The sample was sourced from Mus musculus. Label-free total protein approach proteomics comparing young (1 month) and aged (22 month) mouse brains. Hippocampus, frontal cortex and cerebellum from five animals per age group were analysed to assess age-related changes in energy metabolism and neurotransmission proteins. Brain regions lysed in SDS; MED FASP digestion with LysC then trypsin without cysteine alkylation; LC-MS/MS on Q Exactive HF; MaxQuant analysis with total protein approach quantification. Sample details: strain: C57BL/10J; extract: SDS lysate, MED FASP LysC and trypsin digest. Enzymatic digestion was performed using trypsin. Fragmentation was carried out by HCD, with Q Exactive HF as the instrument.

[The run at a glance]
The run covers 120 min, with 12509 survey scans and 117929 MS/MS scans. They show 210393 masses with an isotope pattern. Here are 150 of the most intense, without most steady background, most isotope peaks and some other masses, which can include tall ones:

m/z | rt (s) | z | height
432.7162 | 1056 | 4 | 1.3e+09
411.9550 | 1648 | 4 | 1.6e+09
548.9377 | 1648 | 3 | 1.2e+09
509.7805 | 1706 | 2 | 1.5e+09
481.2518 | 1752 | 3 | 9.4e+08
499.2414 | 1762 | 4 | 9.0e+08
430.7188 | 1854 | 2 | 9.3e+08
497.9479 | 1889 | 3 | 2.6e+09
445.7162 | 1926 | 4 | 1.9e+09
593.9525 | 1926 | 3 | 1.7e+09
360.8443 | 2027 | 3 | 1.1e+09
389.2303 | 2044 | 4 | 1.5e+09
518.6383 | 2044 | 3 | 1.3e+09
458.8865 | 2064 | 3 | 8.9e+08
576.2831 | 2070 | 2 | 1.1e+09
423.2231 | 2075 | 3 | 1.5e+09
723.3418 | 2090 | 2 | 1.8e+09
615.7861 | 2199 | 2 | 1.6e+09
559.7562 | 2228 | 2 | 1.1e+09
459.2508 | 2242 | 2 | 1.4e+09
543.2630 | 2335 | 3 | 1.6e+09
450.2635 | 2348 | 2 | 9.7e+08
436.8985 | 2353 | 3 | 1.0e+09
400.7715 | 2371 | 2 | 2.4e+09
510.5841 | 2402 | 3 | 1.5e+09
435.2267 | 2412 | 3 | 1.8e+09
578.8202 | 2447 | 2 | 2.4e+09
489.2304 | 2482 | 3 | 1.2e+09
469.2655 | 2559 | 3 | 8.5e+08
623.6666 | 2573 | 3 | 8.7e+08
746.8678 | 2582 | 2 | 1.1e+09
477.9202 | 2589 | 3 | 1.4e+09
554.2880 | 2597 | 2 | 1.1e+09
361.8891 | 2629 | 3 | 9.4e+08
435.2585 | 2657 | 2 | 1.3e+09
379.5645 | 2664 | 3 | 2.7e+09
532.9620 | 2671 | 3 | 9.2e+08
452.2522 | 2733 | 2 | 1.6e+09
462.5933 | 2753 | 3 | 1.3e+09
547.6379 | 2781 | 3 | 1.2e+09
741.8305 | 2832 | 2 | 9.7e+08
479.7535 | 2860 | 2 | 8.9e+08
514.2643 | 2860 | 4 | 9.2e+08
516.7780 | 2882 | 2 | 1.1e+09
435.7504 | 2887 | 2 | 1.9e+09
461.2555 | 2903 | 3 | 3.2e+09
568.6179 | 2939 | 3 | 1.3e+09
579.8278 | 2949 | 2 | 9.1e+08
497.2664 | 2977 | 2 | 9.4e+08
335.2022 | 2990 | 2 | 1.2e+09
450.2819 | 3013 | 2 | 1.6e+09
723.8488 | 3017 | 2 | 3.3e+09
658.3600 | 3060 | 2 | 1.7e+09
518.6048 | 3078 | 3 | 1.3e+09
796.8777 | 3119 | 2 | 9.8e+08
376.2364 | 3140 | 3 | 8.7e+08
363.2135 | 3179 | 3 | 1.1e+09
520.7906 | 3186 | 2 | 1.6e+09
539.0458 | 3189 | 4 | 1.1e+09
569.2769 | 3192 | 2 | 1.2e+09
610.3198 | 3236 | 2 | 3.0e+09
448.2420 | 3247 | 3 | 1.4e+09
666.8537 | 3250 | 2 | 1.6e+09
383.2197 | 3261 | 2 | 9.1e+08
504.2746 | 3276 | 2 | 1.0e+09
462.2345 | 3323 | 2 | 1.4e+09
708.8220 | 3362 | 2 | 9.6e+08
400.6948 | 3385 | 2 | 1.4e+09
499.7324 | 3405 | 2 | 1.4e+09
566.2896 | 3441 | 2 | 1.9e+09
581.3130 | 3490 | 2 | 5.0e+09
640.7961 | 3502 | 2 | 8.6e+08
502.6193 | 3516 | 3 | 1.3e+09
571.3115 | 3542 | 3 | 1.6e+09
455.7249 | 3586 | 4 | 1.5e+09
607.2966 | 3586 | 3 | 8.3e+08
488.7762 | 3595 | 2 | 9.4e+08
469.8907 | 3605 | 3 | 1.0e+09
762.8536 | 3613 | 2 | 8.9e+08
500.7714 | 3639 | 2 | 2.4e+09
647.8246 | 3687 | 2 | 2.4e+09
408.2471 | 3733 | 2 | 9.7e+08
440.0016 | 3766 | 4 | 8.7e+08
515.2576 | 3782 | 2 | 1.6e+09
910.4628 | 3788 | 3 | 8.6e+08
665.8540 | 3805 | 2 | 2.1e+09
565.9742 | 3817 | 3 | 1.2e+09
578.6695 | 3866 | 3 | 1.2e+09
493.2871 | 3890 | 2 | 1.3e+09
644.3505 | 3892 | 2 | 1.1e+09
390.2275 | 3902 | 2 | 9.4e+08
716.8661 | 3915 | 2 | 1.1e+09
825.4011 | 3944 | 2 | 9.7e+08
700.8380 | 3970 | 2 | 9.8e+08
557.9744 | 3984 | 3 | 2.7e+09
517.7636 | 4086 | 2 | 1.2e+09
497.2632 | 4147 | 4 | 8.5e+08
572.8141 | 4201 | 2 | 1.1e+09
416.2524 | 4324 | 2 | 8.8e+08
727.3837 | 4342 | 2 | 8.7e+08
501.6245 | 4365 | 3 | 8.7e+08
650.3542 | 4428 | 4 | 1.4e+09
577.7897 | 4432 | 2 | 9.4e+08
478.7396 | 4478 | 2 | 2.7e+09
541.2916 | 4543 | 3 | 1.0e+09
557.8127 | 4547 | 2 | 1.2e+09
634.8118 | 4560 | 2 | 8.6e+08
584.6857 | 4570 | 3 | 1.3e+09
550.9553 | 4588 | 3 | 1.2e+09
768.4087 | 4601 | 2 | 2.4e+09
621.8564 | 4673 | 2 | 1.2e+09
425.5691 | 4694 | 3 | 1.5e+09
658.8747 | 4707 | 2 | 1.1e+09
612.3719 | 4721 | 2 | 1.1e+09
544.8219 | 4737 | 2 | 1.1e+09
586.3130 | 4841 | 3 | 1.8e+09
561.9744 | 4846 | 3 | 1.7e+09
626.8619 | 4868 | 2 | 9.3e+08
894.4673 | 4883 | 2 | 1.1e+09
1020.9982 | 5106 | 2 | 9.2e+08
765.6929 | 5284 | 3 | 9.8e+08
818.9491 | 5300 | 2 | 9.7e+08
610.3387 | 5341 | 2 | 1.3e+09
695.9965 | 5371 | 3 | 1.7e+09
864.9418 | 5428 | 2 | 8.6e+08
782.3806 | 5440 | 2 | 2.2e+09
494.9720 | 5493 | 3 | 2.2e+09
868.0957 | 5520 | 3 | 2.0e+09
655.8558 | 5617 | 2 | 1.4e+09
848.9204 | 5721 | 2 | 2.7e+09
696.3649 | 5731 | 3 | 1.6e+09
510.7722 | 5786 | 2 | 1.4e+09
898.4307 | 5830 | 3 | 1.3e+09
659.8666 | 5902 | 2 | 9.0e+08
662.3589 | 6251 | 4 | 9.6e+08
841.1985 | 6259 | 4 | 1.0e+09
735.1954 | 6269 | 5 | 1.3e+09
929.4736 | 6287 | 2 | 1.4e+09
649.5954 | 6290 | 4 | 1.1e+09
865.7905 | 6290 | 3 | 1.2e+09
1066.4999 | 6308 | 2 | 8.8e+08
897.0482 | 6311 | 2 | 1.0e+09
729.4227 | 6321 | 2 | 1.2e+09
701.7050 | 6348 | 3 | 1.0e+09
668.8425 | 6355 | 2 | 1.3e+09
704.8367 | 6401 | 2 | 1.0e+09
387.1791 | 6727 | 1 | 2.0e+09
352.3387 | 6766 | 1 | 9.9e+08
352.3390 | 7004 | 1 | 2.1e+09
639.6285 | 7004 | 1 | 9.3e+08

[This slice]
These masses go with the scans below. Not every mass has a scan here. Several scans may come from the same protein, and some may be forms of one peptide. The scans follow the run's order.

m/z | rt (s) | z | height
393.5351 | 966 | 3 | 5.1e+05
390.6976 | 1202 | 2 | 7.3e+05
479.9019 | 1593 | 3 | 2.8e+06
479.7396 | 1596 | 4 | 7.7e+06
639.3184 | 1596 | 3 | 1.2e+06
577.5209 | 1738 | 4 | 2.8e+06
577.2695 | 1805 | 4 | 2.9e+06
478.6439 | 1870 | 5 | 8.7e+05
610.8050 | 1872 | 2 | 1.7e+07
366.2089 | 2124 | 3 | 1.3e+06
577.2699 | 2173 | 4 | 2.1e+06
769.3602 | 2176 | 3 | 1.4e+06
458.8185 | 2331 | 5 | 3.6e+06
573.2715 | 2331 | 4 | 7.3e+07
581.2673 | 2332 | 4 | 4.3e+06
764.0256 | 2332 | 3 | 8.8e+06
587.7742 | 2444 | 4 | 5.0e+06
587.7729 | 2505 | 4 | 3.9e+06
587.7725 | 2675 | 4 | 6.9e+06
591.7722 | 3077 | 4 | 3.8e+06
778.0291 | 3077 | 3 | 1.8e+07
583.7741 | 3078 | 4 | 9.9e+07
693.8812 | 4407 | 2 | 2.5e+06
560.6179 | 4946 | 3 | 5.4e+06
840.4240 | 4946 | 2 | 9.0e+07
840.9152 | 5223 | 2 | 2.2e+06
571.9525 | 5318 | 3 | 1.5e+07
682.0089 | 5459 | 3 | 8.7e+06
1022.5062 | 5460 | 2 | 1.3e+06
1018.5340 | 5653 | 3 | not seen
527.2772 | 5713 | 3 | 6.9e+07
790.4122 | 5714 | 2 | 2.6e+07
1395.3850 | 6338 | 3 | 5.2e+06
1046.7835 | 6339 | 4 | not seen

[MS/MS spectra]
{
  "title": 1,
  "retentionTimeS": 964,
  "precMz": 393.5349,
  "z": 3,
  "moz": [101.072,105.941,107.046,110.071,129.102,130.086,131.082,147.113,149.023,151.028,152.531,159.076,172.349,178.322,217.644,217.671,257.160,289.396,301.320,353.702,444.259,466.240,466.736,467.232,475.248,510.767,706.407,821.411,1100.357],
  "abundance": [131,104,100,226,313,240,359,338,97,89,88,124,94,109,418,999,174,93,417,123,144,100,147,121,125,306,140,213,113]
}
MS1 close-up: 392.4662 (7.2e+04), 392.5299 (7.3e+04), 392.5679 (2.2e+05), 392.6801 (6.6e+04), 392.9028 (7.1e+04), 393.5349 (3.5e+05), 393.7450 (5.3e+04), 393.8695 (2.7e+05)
Fragment ions: 131.082: a2, 147.113: y1, 129.102: y1-H2O, 510.767: y9^2, 130.086: y1-NH3, 821.411: y7, 257.160: y2-H2O, 466.736: y8-NH3^2, 706.407: y6, 101.072: Q immonium, 475.248: y8^2, 159.076: b2, 353.702: y6^2, 466.240: y8-H2O^2
Best match: ASAQDARFGQK
P(correct): 99%

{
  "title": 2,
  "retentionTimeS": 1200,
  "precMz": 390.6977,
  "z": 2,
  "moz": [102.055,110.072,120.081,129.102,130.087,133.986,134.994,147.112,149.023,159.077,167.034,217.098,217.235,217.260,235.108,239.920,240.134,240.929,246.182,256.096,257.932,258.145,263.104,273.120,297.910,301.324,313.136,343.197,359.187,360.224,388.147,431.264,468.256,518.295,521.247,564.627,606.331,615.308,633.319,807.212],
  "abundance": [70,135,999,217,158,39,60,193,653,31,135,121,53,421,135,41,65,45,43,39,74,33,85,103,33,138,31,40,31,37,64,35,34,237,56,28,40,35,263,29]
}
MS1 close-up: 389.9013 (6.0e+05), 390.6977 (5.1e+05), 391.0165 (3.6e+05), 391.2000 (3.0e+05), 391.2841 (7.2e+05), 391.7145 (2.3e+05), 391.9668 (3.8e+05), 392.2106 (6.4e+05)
Fragment ions: 120.081: F immonium, 633.319: y6, 518.295: y5, 129.102: y1-H2O, 147.112: y1, 130.087: y1-NH3, 235.108: a2, 273.120: SAN internal, 263.104: b2, 388.147: DSAN internal, 246.182: y2, 343.197: y3-NH3, 360.224: y3, 431.264: y4, 615.308: y6-H2O, 159.077: SA internal
Best match: FDSANVK
P(correct): 98%

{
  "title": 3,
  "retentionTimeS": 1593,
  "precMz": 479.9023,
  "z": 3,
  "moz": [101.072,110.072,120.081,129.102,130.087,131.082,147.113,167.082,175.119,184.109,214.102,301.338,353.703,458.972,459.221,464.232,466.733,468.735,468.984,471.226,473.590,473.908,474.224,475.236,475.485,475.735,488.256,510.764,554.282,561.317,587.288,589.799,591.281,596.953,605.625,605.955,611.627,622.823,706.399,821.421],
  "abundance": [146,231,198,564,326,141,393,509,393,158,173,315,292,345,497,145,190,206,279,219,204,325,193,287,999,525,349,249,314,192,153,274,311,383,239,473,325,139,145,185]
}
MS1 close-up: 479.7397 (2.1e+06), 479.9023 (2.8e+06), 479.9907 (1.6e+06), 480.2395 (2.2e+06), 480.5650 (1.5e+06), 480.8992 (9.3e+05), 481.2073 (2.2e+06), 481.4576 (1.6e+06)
Relative to scan 1, this peptide measures about 259.10 Da heavier. The peaks in common include that scan's y1, y6, y6^2, y7 and y9^2.
Fragment ions: 129.102: y1-H2O, 147.113: y1, 130.087: y1-NH3, 554.282: y10^2, 353.703: y6^2, 589.799: y11^2, 510.764: y9^2, 120.081: F immonium, 474.224: prec-NH3^3, 466.733: y8-NH3^2, 821.421: y7, 101.072: a1, 706.399: y6
Best match: QMASAQDARFGQK
P(correct): 99%

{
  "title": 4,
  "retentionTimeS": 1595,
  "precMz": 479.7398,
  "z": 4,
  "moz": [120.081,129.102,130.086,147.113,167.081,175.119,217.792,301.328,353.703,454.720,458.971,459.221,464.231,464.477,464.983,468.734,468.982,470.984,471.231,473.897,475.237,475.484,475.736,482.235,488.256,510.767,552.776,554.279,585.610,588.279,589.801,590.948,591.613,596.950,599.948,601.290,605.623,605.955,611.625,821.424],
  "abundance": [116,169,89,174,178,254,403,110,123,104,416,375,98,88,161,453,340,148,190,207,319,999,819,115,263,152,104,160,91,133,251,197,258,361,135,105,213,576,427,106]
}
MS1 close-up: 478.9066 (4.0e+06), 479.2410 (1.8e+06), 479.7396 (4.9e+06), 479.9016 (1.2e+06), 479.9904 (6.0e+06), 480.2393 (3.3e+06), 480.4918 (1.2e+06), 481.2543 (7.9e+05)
Compared with scan 1, the neutral mass is about 737.35 Da heavier. The peaks in common include scan 1's y1, y6^2, y7 and y9^2.
Fragment ions: 475.484: prec-NH3^4, 475.736: prec-NH3^4 M+1, 589.801: y11^2, 471.231: QDAR internal, 147.113: y1, 129.102: y1-H2O, 554.279: y10^2, 510.767: y9^2, 353.703: y6^2, 120.081: F immonium, 821.424: y7, 130.086: y1-NH3
Best match: ELYGKM[Oxidation]ASAQDARFGQK
P(correct): 90%

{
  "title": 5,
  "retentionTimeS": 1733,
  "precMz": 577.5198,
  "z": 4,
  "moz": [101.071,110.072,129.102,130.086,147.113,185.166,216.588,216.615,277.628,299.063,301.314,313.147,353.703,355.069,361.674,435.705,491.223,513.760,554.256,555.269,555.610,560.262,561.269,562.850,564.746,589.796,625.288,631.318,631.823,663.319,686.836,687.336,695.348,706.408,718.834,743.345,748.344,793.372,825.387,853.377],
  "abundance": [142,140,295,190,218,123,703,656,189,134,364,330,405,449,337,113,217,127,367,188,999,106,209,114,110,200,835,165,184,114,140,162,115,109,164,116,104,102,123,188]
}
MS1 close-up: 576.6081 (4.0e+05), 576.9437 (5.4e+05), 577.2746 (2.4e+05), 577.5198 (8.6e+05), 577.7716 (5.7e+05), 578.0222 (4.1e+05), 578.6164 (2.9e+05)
Fragment ions: 625.288: b5, 353.703: y6^2, 554.256: b4, 361.674: b6^2, 313.147: b5^2, 129.102: y1-H2O, 147.113: y1, 491.223: b8^2, 561.269: y15^3, 589.796: y11^2, 130.086: y1-NH3, 277.628: b4^2, 853.377: b7, 631.823: y12-CH4SO^2 M+1, 631.318: y12-CH4SO^2, 718.834: y13-NH3^2, 101.071: Q immonium, 110.072: H immonium, 825.387: a7, 663.319: y12^2, 564.746: b9^2, 706.408: y6
Best match: MRHEAPMQM[Oxidation]ASAQDARFGQK with an M+1 precursor
P(correct): 90%

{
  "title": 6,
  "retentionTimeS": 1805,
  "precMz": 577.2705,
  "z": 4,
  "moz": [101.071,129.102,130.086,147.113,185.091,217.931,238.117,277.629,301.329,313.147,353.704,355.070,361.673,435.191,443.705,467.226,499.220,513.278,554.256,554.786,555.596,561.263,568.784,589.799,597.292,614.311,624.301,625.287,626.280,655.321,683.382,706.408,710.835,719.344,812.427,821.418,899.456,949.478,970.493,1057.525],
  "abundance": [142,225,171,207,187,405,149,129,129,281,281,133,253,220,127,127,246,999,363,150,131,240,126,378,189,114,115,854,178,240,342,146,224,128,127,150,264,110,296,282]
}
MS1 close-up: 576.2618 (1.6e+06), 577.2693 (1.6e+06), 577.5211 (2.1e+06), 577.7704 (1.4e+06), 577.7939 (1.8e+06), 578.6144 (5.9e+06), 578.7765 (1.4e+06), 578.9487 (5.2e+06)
Against scan 3, this peptide measures about 868.37 Da heavier. The peaks in common include scan 3's y1, y6^2, y7 and y11^2.
Fragment ions: 625.287: b5, 589.799: y11^2, 554.256: b4, 353.704: y6^2, 313.147: b5^2, 361.673: b6^2, 499.220: b8^2, 561.263: y15^3, 655.321: y12^2, 129.102: y1-H2O, 710.835: y13-NH3^2, 435.191: b7^2, 147.113: y1, 597.292: a5, 130.086: y1-NH3, 821.418: y7, 101.071: Q immonium, 277.629: b4^2, 719.344: y13^2, 949.478: y8
Best match: MRHEAPM[Oxidation]QMASAQDARFGQK
P(correct): 99%

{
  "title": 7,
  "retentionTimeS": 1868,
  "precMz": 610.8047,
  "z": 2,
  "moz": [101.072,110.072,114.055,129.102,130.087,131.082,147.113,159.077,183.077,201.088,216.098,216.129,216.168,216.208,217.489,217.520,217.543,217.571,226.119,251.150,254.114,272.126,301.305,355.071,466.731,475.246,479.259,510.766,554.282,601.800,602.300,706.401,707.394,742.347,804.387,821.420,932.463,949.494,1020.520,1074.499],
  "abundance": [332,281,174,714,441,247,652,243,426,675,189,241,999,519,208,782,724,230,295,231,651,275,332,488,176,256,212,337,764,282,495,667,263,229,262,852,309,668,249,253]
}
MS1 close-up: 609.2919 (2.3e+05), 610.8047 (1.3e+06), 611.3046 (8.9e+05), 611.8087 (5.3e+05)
Relative to scan 1, the neutral mass is about 42.01 Da heavier. The peaks in common include that scan's y1, y6, y7, y8^2 and y9^2. Moved by the same mass: that scan's b2 to 201.088.
Fragment ions: 821.420: y7, 554.282: y10^2, 129.102: y1-H2O, 201.088: b2, 949.494: y8, 706.401: y6, 147.113: y1, 254.114: b3-H2O, 602.300: prec-NH3^2, 130.087: y1-NH3, 183.077: b2-H2O, 510.766: y9^2, 101.072: Q immonium, 932.463: y8-NH3, 601.800: prec-H2O^2, 272.126: b3, 475.246: y8^2, 1074.499: b10, 1020.520: y9, 131.082: SA-CO internal, 159.077: SA internal, 742.347: b7, 479.259: y4, 466.731: y8-NH3^2, 114.055: b1
Best match: [Acetyl]-ASAQDARFGQK
P(correct): 99%

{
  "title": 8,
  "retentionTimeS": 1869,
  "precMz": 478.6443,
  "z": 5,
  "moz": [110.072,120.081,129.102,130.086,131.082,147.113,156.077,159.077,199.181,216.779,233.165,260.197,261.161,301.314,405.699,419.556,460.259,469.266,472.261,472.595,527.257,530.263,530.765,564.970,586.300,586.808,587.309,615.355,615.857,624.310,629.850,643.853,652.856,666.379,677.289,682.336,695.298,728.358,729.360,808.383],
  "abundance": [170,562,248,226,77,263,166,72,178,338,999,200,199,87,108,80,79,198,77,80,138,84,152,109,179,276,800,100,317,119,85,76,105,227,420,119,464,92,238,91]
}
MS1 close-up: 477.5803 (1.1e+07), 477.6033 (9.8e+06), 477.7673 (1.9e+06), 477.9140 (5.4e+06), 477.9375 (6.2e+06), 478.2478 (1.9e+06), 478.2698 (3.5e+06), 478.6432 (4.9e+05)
Fragment ions: 147.113: y1, 129.102: y1-H2O, 130.086: y1-NH3, 586.300: b6, 110.072: H immonium, 682.336: y12^2, 530.263: y4-H2O, 131.082: y2^2
Best match: DRAATAAGAAGLAGGHHREAWTNK
P(correct): 60%
Alternatives: another sequence or form (confidence 40%)

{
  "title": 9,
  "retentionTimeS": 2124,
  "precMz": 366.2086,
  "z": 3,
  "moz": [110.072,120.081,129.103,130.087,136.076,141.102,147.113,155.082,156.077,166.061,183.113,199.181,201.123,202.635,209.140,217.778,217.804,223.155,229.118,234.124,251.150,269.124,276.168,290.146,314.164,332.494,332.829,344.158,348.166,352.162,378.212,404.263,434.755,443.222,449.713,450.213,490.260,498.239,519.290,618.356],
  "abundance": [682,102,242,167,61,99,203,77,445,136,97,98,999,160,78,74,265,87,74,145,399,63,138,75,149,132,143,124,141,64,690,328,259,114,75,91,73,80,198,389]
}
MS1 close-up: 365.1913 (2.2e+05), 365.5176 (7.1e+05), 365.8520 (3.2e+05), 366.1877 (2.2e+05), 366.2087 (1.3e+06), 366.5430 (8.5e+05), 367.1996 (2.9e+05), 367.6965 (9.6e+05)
Fragment ions: 201.123: a2, 378.212: y6^2, 110.072: H immonium, 251.150: LH internal, 618.356: y5, 404.263: y3, 434.755: y7^2, 129.103: y1-H2O, 147.113: y1, 519.290: y4, 130.087: y1-NH3, 202.635: y3^2, 223.155: LH-CO internal, 229.118: b2, 352.162: HVD internal
Best match: DLLHVDTRK
P(correct): 99%

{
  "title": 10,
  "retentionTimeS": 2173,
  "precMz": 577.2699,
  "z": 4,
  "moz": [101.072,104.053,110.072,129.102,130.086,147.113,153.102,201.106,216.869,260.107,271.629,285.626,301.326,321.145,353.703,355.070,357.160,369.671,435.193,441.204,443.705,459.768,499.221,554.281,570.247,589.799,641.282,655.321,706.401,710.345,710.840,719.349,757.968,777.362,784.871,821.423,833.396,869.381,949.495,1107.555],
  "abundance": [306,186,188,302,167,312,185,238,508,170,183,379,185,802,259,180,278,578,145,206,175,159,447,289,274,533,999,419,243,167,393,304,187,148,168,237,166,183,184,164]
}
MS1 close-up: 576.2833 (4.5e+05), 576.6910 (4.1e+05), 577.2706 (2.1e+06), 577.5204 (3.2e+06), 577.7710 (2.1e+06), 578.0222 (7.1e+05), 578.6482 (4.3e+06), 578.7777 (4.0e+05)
Same precursor as scan 6, but 6 min later. A modification may sit on another residue here, which would move the fragments between the two sites. Recurring here: scan 6's b7^2, b8^2, y1, y6^2, y7, y11^2, y12^2 and y13^2.
Fragment ions: 641.282: b5, 321.145: b5^2, 369.671: b6^2, 589.799: y11^2, 499.221: b8^2, 655.321: y12^2, 710.840: y13-NH3^2, 285.626: b4^2, 147.113: y1, 101.072: Q immonium, 719.349: y13^2, 129.102: y1-H2O, 554.281: y10^2, 357.160: PMQ internal, 570.247: b4, 353.703: y6^2, 706.401: y6, 821.423: y7, 441.204: b3, 110.072: H immonium, 104.053: M immonium, 869.381: b7, 260.107: MQ internal, 784.871: y14^2, 710.345: y13-H2O^2, 130.086: y1-NH3, 833.396: y15^2, 1107.555: y10, 435.193: b7^2
Best match: M[Oxidation]RHEAPMQMASAQDARFGQK
P(correct): 99%

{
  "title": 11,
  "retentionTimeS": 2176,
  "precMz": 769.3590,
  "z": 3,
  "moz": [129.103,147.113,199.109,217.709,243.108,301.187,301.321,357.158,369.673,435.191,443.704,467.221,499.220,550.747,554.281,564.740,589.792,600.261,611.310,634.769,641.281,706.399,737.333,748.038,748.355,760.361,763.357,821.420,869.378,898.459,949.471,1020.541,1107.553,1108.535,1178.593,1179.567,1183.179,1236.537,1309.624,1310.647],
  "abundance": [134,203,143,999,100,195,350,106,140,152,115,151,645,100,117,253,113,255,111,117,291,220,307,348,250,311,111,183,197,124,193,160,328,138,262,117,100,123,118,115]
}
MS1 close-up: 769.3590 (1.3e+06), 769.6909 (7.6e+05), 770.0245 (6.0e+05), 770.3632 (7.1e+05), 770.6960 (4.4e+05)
Same neutral mass as scan 6, at another charge, but 6 min later. A modification may sit on another residue here, which would move the fragments between the two sites. Shared peaks include scan 6's b7^2, b8^2, y1, y7, y8 and y11^2.
Fragment ions: 499.220: b8^2, 1107.553: y10, 641.281: b5, 1178.593: y11, 600.261: b10^2, 564.740: b9^2, 706.399: y6, 147.113: y1, 869.378: b7, 949.471: y8, 821.420: y7, 435.191: b7^2, 369.673: b6^2, 129.103: y1-H2O, 1309.624: y12, 554.281: y10^2, 634.769: b11-H2O^2, 589.792: y11^2, 763.357: prec-H2O^3, 357.158: PMQ internal
Best match: M[Oxidation]RHEAPMQMASAQDARFGQK
P(correct): 98%

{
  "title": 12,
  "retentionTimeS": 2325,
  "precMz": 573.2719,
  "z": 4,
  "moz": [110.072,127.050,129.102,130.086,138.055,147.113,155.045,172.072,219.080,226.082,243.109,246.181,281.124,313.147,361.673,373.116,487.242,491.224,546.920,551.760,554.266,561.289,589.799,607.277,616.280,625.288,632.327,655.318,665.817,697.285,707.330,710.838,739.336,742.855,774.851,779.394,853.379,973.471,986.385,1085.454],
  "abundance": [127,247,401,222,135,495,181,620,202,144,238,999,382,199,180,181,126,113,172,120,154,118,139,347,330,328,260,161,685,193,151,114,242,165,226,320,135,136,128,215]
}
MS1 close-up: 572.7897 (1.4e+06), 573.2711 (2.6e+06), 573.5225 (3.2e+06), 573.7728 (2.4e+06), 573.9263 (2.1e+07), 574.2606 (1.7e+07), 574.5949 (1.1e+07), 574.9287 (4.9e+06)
Against scan 10, this peptide measures about 15.99 Da lighter. The peaks in common include scan 10's y1, y11^2 and y12^2. Shifted by that mass, divided by the ion's charge: that scan's b5 to 625.288, b5^2 to 313.147, b6^2 to 361.673, b7 to 853.379, b8^2 to 491.224.
Fragment ions: 147.113: y1, 129.102: y1-H2O, 607.277: b5-H2O, 625.288: b5, 130.086: y1-NH3, 313.147: b5^2, 361.673: b6^2, 655.318: y12^2, 589.799: y11^2, 853.379: b7, 110.072: H immonium, 710.838: y13-NH3^2, 491.224: b8^2
Best match: MRHEAPMQMASAQDARFGQK
P(correct): 90%
Probable second peptide in the scan: GNAM[Oxidation]VEEGHFAAEDVK [z=3] - 172.072: b2, 243.109: b3, 246.181: y2, 561.289: y5, 632.327: y6, 779.394: y7, 973.471: y9

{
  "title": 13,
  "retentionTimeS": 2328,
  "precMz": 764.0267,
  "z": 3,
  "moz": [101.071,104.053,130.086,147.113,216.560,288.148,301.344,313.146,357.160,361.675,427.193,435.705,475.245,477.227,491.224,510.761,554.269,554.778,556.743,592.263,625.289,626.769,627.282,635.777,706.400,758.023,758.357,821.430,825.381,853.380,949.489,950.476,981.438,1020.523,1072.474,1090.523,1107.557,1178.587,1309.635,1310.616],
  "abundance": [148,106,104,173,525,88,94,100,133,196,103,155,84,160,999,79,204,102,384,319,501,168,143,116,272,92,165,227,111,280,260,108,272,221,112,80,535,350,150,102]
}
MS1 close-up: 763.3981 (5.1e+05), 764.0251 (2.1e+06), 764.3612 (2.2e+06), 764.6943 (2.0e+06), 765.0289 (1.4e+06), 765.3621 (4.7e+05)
Same neutral mass as scan 12, in a different charge state and at about the same time. The peaks in common include scan 12's b5, b5^2, b6^2, b7, b8^2 and y1.
Fragment ions: 491.224: b8^2, 1107.557: y10, 625.289: b5, 556.743: b9^2, 1178.587: y11, 592.263: b10^2, 853.380: b7, 706.400: y6, 981.438: b8, 949.489: y8, 821.430: y7, 1020.523: y9, 361.675: b6^2, 147.113: y1, 626.769: b11-H2O^2, 758.357: prec-NH3^3, 1309.635: y12, 101.071: Q immonium, 357.160: PMQ internal, 635.777: b11^2, 1072.474: b19^2, 825.381: a7, 104.053: M immonium, 130.086: y1-NH3, 427.193: b7^2, 313.146: b5^2, 758.023: prec-H2O^3, 288.148: b2, 475.245: y8^2, 1090.523: y10-NH3, 510.761: y9^2
Best match: MRHEAPMQMASAQDARFGQK
P(correct): 99%

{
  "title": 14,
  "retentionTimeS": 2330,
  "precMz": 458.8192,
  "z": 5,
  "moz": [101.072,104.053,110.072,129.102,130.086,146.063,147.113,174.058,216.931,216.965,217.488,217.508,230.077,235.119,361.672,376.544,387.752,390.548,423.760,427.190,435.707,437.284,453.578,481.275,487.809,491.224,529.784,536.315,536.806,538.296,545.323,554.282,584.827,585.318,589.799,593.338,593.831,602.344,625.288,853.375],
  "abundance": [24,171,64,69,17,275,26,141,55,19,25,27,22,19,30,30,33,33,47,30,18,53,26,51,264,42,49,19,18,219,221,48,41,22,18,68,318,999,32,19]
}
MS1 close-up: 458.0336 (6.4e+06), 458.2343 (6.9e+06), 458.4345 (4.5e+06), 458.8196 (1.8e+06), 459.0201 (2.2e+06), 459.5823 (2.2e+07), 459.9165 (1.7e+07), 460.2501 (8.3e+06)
Same neutral mass as scan 12, at another charge and at about the same time. Shared peaks include scan 12's b5, b6^2, b7, b8^2, y1 and y11^2.
Fragment ions: 104.053: M immonium, 129.102: y1-H2O, 110.072: H immonium, 554.282: y10^2, 491.224: b8^2, 625.288: b5, 361.672: b6^2, 427.190: b7^2, 147.113: y1, 101.072: Q immonium, 853.375: b7, 589.799: y11^2, 130.086: y1-NH3
Best match: MRHEAPMQMASAQDARFGQK
P(correct): 90%

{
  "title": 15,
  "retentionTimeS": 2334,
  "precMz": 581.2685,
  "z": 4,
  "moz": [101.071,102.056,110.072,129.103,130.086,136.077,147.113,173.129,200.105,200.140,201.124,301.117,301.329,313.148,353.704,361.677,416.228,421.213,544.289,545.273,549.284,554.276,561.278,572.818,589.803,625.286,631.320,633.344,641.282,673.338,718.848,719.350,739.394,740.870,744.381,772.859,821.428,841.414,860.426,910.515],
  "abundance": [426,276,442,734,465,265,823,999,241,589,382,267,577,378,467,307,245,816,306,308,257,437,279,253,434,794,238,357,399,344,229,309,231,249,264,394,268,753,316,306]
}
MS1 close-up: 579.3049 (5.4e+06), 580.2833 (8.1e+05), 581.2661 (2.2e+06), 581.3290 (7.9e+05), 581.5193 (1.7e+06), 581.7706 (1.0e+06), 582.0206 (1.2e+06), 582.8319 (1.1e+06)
Against scan 11, the neutral mass is about 15.99 Da heavier. Shared peaks include scan 11's y1, y7, y10^2 and y11^2.
Fragment ions: 147.113: y1, 625.286: b5, 129.103: y1-H2O, 353.704: y6^2, 130.086: y1-NH3, 110.072: H immonium, 554.276: y10^2, 589.803: y11^2, 101.071: Q immonium, 313.148: b5^2, 545.273: y10-H2O^2, 361.677: b6^2, 102.056: E immonium, 821.428: y7
Best match: MRHEAPM[Oxidation]QM[Oxidation]ASAQDARFGQK
P(correct): 75%
Alternatives: M[Oxidation]RHEAPM[Oxidation]QMASAQDARFGQK (confidence 15%)

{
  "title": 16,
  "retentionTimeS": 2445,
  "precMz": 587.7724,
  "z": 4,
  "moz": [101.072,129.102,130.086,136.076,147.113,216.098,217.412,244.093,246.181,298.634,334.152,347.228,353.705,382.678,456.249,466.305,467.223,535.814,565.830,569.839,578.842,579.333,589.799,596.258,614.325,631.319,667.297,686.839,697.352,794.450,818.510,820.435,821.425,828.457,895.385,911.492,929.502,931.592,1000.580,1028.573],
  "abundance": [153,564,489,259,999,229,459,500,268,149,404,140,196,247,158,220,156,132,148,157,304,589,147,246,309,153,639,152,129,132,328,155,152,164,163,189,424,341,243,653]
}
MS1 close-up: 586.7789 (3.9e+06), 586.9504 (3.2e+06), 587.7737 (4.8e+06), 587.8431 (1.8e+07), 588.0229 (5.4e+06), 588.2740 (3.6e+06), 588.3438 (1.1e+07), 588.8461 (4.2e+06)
Relative to scan 11, the neutral mass is about 42.01 Da heavier. Shared peaks include that scan's y1, y7 and y11^2.
Fragment ions: 147.113: y1, 667.297: b5, 129.102: y1-H2O, 130.086: y1-NH3, 334.152: b5^2, 382.678: b6^2, 596.258: b4, 353.705: y6^2, 895.385: b7, 467.223: b3, 101.072: Q immonium, 821.425: y7, 298.634: b4^2, 589.799: y11^2
Best match: [Acetyl]-MRHEAPMQM[Oxidation]ASAQDARFGQK
P(correct): 80%
Alternatives: [Acetyl]-MRHEAPM[Oxidation]QMASAQDARFGQK (confidence 10%)

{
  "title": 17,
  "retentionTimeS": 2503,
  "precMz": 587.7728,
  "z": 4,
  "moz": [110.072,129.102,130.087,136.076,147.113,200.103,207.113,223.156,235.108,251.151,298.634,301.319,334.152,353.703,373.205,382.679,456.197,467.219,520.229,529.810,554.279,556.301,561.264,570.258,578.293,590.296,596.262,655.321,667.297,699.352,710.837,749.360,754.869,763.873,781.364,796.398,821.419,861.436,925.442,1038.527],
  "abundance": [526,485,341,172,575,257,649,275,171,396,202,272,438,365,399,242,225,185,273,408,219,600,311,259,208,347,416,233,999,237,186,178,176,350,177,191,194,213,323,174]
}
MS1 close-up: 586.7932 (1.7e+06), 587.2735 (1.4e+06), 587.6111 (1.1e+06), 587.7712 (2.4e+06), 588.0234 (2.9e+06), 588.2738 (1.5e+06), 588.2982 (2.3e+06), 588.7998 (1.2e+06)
Relative to scan 11, this peptide measures about 42.01 Da heavier. Shared peaks include scan 11's y1, y7 and y10^2. Shifted by that mass, divided by the ion's charge: that scan's b7^2 to 456.197, b8^2 to 520.229.
Fragment ions: 667.297: b5, 147.113: y1, 110.072: H immonium, 129.102: y1-H2O, 334.152: b5^2, 596.262: b4, 353.703: y6^2, 130.087: y1-NH3, 561.264: y15^3, 520.229: b8^2, 200.103: AQ internal, 382.679: b6^2, 655.321: y12^2, 456.197: b7^2, 554.279: y10^2, 298.634: b4^2, 821.419: y7, 710.837: y13-NH3^2, 467.219: b3
Best match: [Acetyl]-MRHEAPM[Oxidation]QMASAQDARFGQK
P(correct): 99%

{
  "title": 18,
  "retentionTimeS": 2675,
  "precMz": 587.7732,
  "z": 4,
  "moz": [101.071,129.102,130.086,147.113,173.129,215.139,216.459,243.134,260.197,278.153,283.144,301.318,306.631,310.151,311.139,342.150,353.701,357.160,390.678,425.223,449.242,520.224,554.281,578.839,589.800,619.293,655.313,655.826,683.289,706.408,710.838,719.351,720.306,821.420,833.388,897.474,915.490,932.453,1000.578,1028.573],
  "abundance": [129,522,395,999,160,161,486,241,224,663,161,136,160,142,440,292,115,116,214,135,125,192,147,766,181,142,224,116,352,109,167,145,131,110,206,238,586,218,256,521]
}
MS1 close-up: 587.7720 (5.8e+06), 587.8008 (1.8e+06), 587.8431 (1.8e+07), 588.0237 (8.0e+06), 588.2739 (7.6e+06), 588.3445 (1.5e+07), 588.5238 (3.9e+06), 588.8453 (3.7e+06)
Same precursor as scan 17, but 3 min later. A modification may sit on another residue here, which would move the fragments between the two sites. Shared peaks include that scan's b8^2, y1, y6^2, y7, y10^2 and y12^2.
Fragment ions: 147.113: y1, 129.102: y1-H2O, 130.086: y1-NH3, 683.289: b5, 342.150: b5^2, 655.313: y12^2, 932.453: y8-NH3, 390.678: b6^2, 833.388: y15^2, 520.224: b8^2, 589.800: y11^2, 710.838: y13-NH3^2, 306.631: b4^2, 554.281: y10^2, 719.351: y13^2, 619.293: b5-CH4SO, 101.071: Q immonium, 357.160: PMQ internal, 353.701: y6^2, 821.420: y7, 706.408: y6
Best match: [Acetyl]-M[Oxidation]RHEAPMQMASAQDARFGQK
P(correct): 99%

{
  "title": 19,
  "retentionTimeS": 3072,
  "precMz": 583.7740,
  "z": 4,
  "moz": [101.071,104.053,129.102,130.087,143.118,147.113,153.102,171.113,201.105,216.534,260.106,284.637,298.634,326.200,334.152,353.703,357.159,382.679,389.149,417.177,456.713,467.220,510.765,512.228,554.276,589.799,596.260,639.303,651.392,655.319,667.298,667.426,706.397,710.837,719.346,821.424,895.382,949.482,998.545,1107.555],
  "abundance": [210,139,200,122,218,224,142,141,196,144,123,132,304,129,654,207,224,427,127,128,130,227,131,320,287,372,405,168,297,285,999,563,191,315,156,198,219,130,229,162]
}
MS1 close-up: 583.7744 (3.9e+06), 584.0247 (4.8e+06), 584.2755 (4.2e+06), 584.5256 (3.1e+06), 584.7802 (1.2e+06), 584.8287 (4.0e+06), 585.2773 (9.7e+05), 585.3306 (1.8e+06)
Against scan 17, this peptide measures about 16.00 Da lighter. Recurring here: that scan's b5, b5^2, b6^2, y1, y6^2, y7, y10^2 and y12^2. Shifted by that mass, divided by the ion's charge: that scan's b8^2 to 512.228.
Fragment ions: 667.298: b5, 334.152: b5^2, 382.679: b6^2, 596.260: b4, 589.799: y11^2, 512.228: b8^2, 710.837: y13-NH3^2, 298.634: b4^2, 554.276: y10^2, 655.319: y12^2, 467.220: b3, 147.113: y1, 357.159: PMQ internal, 895.382: b7, 101.071: Q immonium, 353.703: y6^2, 129.102: y1-H2O, 821.424: y7, 706.397: y6, 639.303: a5, 1107.555: y10, 719.346: y13^2, 104.053: M immonium, 510.765: y9^2, 949.482: y8, 260.106: MQ internal, 130.087: y1-NH3
Best match: [Acetyl]-MRHEAPMQMASAQDARFGQK
P(correct): 99%

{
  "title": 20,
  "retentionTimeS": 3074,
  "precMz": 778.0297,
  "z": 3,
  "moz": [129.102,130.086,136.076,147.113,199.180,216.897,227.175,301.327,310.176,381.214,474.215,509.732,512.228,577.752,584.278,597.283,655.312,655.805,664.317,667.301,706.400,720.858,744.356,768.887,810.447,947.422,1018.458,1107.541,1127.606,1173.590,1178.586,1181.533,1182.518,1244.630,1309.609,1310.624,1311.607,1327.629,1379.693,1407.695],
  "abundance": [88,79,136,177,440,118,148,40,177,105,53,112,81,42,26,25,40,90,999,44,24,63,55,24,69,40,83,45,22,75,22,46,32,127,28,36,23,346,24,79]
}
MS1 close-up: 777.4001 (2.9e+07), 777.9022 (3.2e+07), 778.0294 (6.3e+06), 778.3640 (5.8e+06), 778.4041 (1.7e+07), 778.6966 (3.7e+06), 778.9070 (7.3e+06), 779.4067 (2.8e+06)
The same neutral mass as scan 19, in a different charge state and at about the same time. The peaks in common include scan 19's b5, b8^2, y1, y6, y10 and y12^2.
Fragment ions: 147.113: y1, 129.102: y1-H2O, 512.228: b8^2, 130.086: y1-NH3, 1107.541: y10, 667.301: b5, 577.752: b9^2, 655.312: y12^2, 1310.624: y12 M+1, 1309.609: y12, 706.400: y6, 1178.586: y11
Best match: [Acetyl]-MRHEAPMQMASAQDARFGQK
P(correct): 90%
Probable second peptide in the scan: IIPGSRADFSEAYK [z=2] - 227.175: b2, 310.176: y2, 381.214: y3, 597.283: y5, 744.356: y6, 810.447: b8, 1173.590: b11, 1244.630: b12, 1327.629: y12, 1407.695: b13

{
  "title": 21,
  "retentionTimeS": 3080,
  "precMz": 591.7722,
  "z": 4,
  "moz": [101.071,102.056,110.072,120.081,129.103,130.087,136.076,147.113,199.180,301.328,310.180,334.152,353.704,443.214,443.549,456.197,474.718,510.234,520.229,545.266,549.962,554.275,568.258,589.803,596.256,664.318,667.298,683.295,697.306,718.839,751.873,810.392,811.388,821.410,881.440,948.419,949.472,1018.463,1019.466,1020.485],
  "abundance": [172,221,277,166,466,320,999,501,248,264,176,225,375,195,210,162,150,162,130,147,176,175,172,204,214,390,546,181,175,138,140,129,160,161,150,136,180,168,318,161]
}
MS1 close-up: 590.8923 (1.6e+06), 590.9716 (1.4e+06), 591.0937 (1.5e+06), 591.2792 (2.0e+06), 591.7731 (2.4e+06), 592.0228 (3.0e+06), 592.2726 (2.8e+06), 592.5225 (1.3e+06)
Relative to scan 18, the neutral mass is about 16.00 Da heavier. Shared peaks include scan 18's b8^2, y1, y6^2, y7, y10^2 and y11^2.
Fragment ions: 667.298: b5, 147.113: y1, 129.103: y1-H2O, 353.704: y6^2, 130.087: y1-NH3, 110.072: H immonium, 334.152: b5^2, 102.056: E immonium, 596.256: b4, 589.803: y11^2, 949.472: y8, 554.275: y10^2, 697.306: b18^3, 101.071: Q immonium, 120.081: F immonium, 456.197: b7^2, 821.410: y7, 545.266: y10-H2O^2, 718.839: y13-NH3^2, 520.229: b8^2
Best match: [Acetyl]-MRHEAPM[Oxidation]QM[Oxidation]ASAQDARFGQK
P(correct): 99%

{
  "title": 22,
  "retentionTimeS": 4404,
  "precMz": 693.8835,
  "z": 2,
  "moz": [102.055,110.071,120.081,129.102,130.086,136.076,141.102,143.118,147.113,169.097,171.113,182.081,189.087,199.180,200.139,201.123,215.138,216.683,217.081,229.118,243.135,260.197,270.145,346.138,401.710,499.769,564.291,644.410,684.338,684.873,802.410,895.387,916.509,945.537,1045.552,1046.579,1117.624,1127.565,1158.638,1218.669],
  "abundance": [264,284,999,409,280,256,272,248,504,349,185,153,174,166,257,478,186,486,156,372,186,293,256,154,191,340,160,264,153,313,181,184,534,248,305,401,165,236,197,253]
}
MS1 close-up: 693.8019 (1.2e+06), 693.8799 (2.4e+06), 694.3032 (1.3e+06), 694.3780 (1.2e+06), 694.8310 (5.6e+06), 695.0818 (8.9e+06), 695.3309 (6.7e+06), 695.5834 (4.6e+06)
Fragment ions: 916.509: y8, 147.113: y1, 201.123: a2, 129.102: y1-H2O, 229.118: b2, 684.873: prec-H2O^2, 1045.552: y9, 130.086: y1-NH3, 102.055: a1, 1158.638: y10
Best match: EVLEGLQEQLTK
P(correct): 90%

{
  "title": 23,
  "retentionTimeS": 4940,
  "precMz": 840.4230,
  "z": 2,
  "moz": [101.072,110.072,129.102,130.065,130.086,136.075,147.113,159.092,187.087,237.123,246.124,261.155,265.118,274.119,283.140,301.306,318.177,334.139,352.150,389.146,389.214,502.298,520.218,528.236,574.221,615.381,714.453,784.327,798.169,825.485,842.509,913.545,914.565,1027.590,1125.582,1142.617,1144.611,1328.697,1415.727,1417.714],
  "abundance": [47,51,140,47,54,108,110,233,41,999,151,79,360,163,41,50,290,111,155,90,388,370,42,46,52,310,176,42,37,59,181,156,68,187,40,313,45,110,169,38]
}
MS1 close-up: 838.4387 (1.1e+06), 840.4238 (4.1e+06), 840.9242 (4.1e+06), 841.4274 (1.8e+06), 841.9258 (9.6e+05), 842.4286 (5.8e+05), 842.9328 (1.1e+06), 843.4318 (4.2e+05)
Fragment ions: 237.123: a2, 389.214: y4, 502.298: y5, 265.118: b2, 1142.617: y11, 615.381: y6, 318.177: y3, 159.092: W immonium, 1027.590: y10, 842.509: y8, 714.453: y7, 1415.727: y13, 274.119: SW internal, 913.545: y9, 352.150: b3, 246.124: SW-CO internal, 129.102: y1-H2O, 334.139: b3-H2O, 1328.697: y12, 147.113: y1, 136.075: Y immonium, 389.146: SWD internal, 261.155: y2, 825.485: y8-NH3, 130.086: y1-NH3, 101.072: Q immonium, 520.218: b4-H2O, 1125.582: y11-NH3
Best match: TYSWDNAQVILAGNK
P(correct): 99%

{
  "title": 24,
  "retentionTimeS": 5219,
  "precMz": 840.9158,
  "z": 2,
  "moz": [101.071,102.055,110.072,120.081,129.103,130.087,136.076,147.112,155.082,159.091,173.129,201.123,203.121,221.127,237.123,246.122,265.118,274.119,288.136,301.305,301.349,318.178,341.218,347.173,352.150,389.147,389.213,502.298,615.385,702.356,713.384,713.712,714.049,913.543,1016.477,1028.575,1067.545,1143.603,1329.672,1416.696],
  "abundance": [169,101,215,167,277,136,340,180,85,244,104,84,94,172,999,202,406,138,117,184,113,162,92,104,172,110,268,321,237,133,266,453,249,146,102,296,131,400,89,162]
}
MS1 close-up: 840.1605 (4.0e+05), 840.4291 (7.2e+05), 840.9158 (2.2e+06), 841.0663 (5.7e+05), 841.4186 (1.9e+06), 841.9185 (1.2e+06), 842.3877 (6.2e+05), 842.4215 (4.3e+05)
Relative to scan 23, this peptide measures about 0.99 Da heavier. Shared peaks include that scan's b2, b3, y1, y3, y4, y5, y6 and y9. Shifted by that mass: that scan's y10 to 1028.575, y11 to 1143.603, y12 to 1329.672, y13 to 1416.696.
Fragment ions: 237.123: a2, 265.118: b2, 1143.603: y11, 136.076: Y immonium, 502.298: y5, 1028.575: y10, 129.103: y1-H2O, 389.213: y4, 159.091: W immonium, 615.385: y6, 246.122: SW-CO internal, 147.112: y1, 352.150: b3, 101.071: Q immonium, 318.178: y3, 1416.696: y13, 913.543: y9, 274.119: SW internal, 130.087: y1-NH3, 389.147: SWD internal, 341.218: QVI internal, 1329.672: y12
Best match: TYSWDN[Deamidated]AQVILAGNK
P(correct): 99%

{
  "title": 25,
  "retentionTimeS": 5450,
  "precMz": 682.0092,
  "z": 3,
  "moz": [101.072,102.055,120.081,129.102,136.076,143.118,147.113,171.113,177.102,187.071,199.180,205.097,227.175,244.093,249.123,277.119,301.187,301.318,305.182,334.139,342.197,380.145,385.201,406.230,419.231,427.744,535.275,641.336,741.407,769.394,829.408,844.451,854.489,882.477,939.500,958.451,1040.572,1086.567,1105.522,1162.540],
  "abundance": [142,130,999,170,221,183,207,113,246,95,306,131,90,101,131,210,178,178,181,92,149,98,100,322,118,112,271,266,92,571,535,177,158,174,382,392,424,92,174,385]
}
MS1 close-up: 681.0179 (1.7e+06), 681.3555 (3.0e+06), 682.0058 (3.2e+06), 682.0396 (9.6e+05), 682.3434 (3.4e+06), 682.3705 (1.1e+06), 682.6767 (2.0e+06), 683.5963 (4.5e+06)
Fragment ions: 120.081: F immonium, 769.394: b7, 829.408: y7, 958.451: y8, 1162.540: y10, 939.500: b9, 406.230: y4, 535.275: y5, 641.336: b6, 177.102: GF-CO internal, 277.119: FE internal, 147.113: y1, 143.118: LG-CO internal, 305.182: y3, 1105.522: y9, 882.477: b8, 129.102: y1-H2O, 854.489: a8, 101.072: Q immonium, 249.123: FE-CO internal, 205.097: GF internal, 102.055: E immonium, 171.113: LG internal, 385.201: b7^2, 187.071: GE internal, 1086.567: b10, 334.139: GFE internal
Best match: GQRLGEQLGFEFFETSAK
P(correct): 99%

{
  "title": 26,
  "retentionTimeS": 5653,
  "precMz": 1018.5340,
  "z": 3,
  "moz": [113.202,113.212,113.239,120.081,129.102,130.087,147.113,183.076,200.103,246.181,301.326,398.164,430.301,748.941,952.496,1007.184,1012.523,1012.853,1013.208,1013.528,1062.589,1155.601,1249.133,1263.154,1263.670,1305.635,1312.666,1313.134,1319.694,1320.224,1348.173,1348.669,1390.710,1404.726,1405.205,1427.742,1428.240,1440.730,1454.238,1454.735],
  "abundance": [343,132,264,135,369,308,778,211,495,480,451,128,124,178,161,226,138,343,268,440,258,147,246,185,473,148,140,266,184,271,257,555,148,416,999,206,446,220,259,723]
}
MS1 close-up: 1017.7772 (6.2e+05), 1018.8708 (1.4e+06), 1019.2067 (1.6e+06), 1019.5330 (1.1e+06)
Fragment ions: 147.113: y1, 1454.735: b28^2 M+1, 1348.669: b26^2 M+1, 200.103: b2, 246.181: y2, 1428.240: y27^2 M+1, 1404.726: b27^2, 129.102: y1-H2O, 1012.853: prec-NH3^3, 130.087: y1-NH3, 1454.238: b28^2, 1062.589: y19^2, 1348.173: b26^2, 183.076: b2-NH3, 1427.742: y27^2, 1263.154: y24^2, 1319.694: y25^2, 748.941: y13^2, 1155.601: b22^2, 1312.666: b25^2, 1012.523: prec-H2O^3, 398.164: b4-H2O, 430.301: y4
Best match: AQSELSGAADEAARAEIQIRIEANEALVK
P(correct): 90%

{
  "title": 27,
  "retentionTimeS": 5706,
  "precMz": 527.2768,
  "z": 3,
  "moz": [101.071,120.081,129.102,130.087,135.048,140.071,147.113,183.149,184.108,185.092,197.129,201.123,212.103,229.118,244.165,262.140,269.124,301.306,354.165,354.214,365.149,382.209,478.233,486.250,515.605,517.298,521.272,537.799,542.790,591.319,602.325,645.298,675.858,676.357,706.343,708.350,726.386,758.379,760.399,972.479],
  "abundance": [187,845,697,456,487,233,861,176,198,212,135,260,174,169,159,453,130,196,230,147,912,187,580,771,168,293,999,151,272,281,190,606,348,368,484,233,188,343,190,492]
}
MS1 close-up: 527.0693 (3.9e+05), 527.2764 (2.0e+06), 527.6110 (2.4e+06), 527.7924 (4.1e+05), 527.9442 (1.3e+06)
Fragment ions: 521.272: prec-H2O^3, 365.149: y3, 147.113: y1, 120.081: F immonium, 486.250: b8-H2O^2, 129.102: y1-H2O, 645.298: b5-NH3, 478.233: y4, 972.479: b8-NH3, 706.343: y6, 130.087: y1-NH3, 262.140: y2, 676.357: y11^2 M+1, 675.858: y11^2, 758.379: b6-NH3, 591.319: y5, 542.790: b9-H2O^2, 201.123: DI-CO internal, 708.350: b12-H2O^2, 602.325: y10^2, 726.386: y12^2, 101.071: a1, 212.103: b2-H2O, 229.118: DI internal, 537.799: y9^2
Best match: QTFERLVDIICDK
P(correct): 99%

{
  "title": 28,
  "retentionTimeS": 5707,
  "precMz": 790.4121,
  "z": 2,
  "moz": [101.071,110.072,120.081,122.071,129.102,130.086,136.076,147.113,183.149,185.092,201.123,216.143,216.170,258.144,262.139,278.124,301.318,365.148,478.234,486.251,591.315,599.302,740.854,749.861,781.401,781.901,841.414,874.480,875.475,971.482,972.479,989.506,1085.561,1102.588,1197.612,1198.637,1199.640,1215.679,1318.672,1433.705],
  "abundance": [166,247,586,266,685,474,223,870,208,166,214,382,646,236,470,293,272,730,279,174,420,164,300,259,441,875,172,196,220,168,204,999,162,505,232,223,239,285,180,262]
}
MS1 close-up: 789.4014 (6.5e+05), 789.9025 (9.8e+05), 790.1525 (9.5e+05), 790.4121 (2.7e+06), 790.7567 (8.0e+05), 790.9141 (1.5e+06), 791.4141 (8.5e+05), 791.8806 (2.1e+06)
Same neutral mass as scan 27, at another charge and at about the same time. The peaks in common include that scan's y1, y2, y3, y4 and y5.
Fragment ions: 989.506: b8, 781.901: prec-NH3^2, 147.113: y1, 365.148: y3, 129.102: y1-H2O, 120.081: F immonium, 1102.588: b9, 130.086: y1-NH3, 262.139: y2, 781.401: prec-H2O^2, 591.315: y5, 1215.679: b10, 478.234: y4, 1433.705: b12, 1199.640: b10-NH3 M+1, 1198.637: b10-NH3, 972.479: b8-NH3, 874.480: b7, 1318.672: b11, 486.251: b8-H2O^2, 971.482: b8-H2O, 101.071: a1, 1085.561: b9-NH3
Best match: QTFERLVDIICDK
P(correct): 99%

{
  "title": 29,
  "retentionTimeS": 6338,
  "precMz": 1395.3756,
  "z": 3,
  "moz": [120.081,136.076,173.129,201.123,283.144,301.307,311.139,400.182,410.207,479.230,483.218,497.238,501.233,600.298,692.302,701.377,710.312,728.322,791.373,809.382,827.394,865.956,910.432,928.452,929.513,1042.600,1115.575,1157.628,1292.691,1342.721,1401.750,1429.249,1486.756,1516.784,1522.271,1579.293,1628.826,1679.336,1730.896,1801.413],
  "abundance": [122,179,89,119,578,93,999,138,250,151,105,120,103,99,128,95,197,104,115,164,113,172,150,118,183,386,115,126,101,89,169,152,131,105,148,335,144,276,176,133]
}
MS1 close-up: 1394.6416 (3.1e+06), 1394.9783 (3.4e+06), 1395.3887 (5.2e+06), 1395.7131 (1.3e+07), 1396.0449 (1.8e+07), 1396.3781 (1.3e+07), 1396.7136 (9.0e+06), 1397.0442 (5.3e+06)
Fragment ions: 311.139: b2, 283.144: a2, 1042.600: y10, 1579.293: y30^2, 1679.336: y32^2, 410.207: b3, 710.312: b7-H2O, 929.513: y9, 136.076: Y immonium, 1730.896: y16, 865.956: y16^2, 1401.750: y13, 809.382: b8-H2O, 1429.249: y27^2, 479.230: b4-H2O, 910.432: b9-H2O, 1522.271: y29^2, 1628.826: y31^2, 400.182: VNAD internal, 1486.756: y28^2, 1157.628: y11, 120.081: F immonium, 497.238: b4, 201.123: VT internal, 928.452: b9, 1115.575: y21^2, 827.394: b8, 1516.784: y14, 728.322: b7, 1292.691: y24^2, 701.377: y13^2, 173.129: VT-CO internal
Best match: YFVSSGSVTVNADSSVQLLAEEAVTLDMLDLGAARANLEK
P(correct): 90%

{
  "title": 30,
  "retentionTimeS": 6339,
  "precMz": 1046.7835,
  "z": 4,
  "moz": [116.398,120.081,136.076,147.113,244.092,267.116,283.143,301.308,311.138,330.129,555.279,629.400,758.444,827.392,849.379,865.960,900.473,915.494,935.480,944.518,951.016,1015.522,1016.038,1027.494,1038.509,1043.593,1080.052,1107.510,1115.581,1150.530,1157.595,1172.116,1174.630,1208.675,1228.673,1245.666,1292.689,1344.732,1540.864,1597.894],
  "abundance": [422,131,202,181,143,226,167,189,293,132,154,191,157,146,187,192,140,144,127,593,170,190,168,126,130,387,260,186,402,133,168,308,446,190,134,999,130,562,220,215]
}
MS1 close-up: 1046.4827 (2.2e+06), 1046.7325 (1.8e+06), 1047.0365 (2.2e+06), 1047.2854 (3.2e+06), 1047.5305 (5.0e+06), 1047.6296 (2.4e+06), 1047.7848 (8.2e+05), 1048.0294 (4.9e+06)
Same neutral mass as scan 29, at another charge and at about the same time. Recurring here: scan 29's b2, b8, y16^2, y21^2 and y24^2.
Fragment ions: 1115.581: y21^2, 1172.116: y22^2, 311.138: b2, 1080.052: y20^2, 136.076: Y immonium, 865.960: y16^2, 1015.522: y19^2, 147.113: y1, 951.016: y18^2, 283.143: a2, 827.392: b8, 915.494: y17^2, 1228.673: y23^2, 330.129: AEE internal, 120.081: F immonium, 1292.689: y24^2, 1027.494: b10
Best match: YFVSSGSVTVNADSSVQLLAEEAVTLDMLDLGAARANLEK
P(correct): 90%

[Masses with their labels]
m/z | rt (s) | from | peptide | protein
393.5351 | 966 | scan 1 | ASAQDARFGQK | Rab3c
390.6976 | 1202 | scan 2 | FDSANVK | Atp5f1d
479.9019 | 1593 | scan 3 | QMASAQDARFGQK | Rab3c
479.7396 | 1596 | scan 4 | ELYGKM[Oxidation]ASAQDARFGQK | a variant or close relative of Rab3c
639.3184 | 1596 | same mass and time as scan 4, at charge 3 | ELYGKM[Oxidation]ASAQDARFGQK | a variant or close relative of Rab3c
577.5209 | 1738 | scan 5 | MRHEAPMQM[Oxidation]ASAQDARFGQK with an M+1 precursor | Rab3c
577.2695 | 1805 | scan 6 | MRHEAPM[Oxidation]QMASAQDARFGQK | Rab3c
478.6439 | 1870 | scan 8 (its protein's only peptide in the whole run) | DRAATAAGAAGLAGGHHREAWTNK (uncertain) | Gtf2e1, if the peptide is right (rests on one peptide)
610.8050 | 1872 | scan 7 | [Acetyl]-ASAQDARFGQK | Rab3c
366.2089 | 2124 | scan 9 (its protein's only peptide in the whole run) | DLLHVDTRK | Slitrk4 (rests on one peptide)
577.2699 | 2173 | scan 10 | M[Oxidation]RHEAPMQMASAQDARFGQK | Rab3c
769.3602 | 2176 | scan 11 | M[Oxidation]RHEAPMQMASAQDARFGQK | Rab3c
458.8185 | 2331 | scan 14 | MRHEAPMQMASAQDARFGQK | Rab3c
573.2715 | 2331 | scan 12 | MRHEAPMQMASAQDARFGQK | Rab3c
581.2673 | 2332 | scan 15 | MRHEAPM[Oxidation]QM[Oxidation]ASAQDARFGQK (site uncertain) | Rab3c
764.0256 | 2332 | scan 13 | MRHEAPMQMASAQDARFGQK | Rab3c
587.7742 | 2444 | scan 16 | [Acetyl]-MRHEAPMQM[Oxidation]ASAQDARFGQK (site uncertain) | Rab3c
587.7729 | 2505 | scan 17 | [Acetyl]-MRHEAPM[Oxidation]QMASAQDARFGQK | Rab3c
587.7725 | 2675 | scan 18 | [Acetyl]-M[Oxidation]RHEAPMQMASAQDARFGQK | Rab3c
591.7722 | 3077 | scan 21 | [Acetyl]-MRHEAPM[Oxidation]QM[Oxidation]ASAQDARFGQK | Rab3c
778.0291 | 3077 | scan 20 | [Acetyl]-MRHEAPMQMASAQDARFGQK | Rab3c
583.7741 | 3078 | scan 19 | [Acetyl]-MRHEAPMQMASAQDARFGQK | Rab3c
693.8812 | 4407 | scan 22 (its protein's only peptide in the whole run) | EVLEGLQEQLTK | Bltp3a (rests on one peptide)
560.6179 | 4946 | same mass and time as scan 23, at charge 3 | TYSWDNAQVILAGNK | Rab3c
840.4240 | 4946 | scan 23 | TYSWDNAQVILAGNK | Rab3c
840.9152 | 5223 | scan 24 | TYSWDN[Deamidated]AQVILAGNK | Rab3c
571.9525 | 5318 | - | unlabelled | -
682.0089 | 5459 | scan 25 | GQRLGEQLGFEFFETSAK | Rab3c
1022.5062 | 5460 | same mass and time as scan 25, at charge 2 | GQRLGEQLGFEFFETSAK | Rab3c
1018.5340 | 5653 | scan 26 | AQSELSGAADEAARAEIQIRIEANEALVK | Atp5f1d
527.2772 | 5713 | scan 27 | QTFERLVDIICDK | Rab3c
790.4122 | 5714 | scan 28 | QTFERLVDIICDK | Rab3c
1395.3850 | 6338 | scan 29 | YFVSSGSVTVNADSSVQLLAEEAVTLDMLDLGAARANLEK | Atp5f1d
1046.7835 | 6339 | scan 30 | YFVSSGSVTVNADSSVQLLAEEAVTLDMLDLGAARANLEK | Atp5f1d

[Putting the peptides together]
- Scans 1, 3, 4, 5, 6, 7, 10, 11, 12, 13, 14, 15, 16, 17, 18, 19, 20, 21, 23, 24, 25, 27 and 28: 7 peptides of Ras-related protein Rab-3C (Rab3c, P62823) or of its close relatives.
- Scans 2, 26, 29 and 30: 3 peptides of ATP synthase F(1) complex subunit delta, mitochondrial (Atp5f1d, Q9D3D9). These scans cover residues 50-56 and 97-165 of its 168 residues.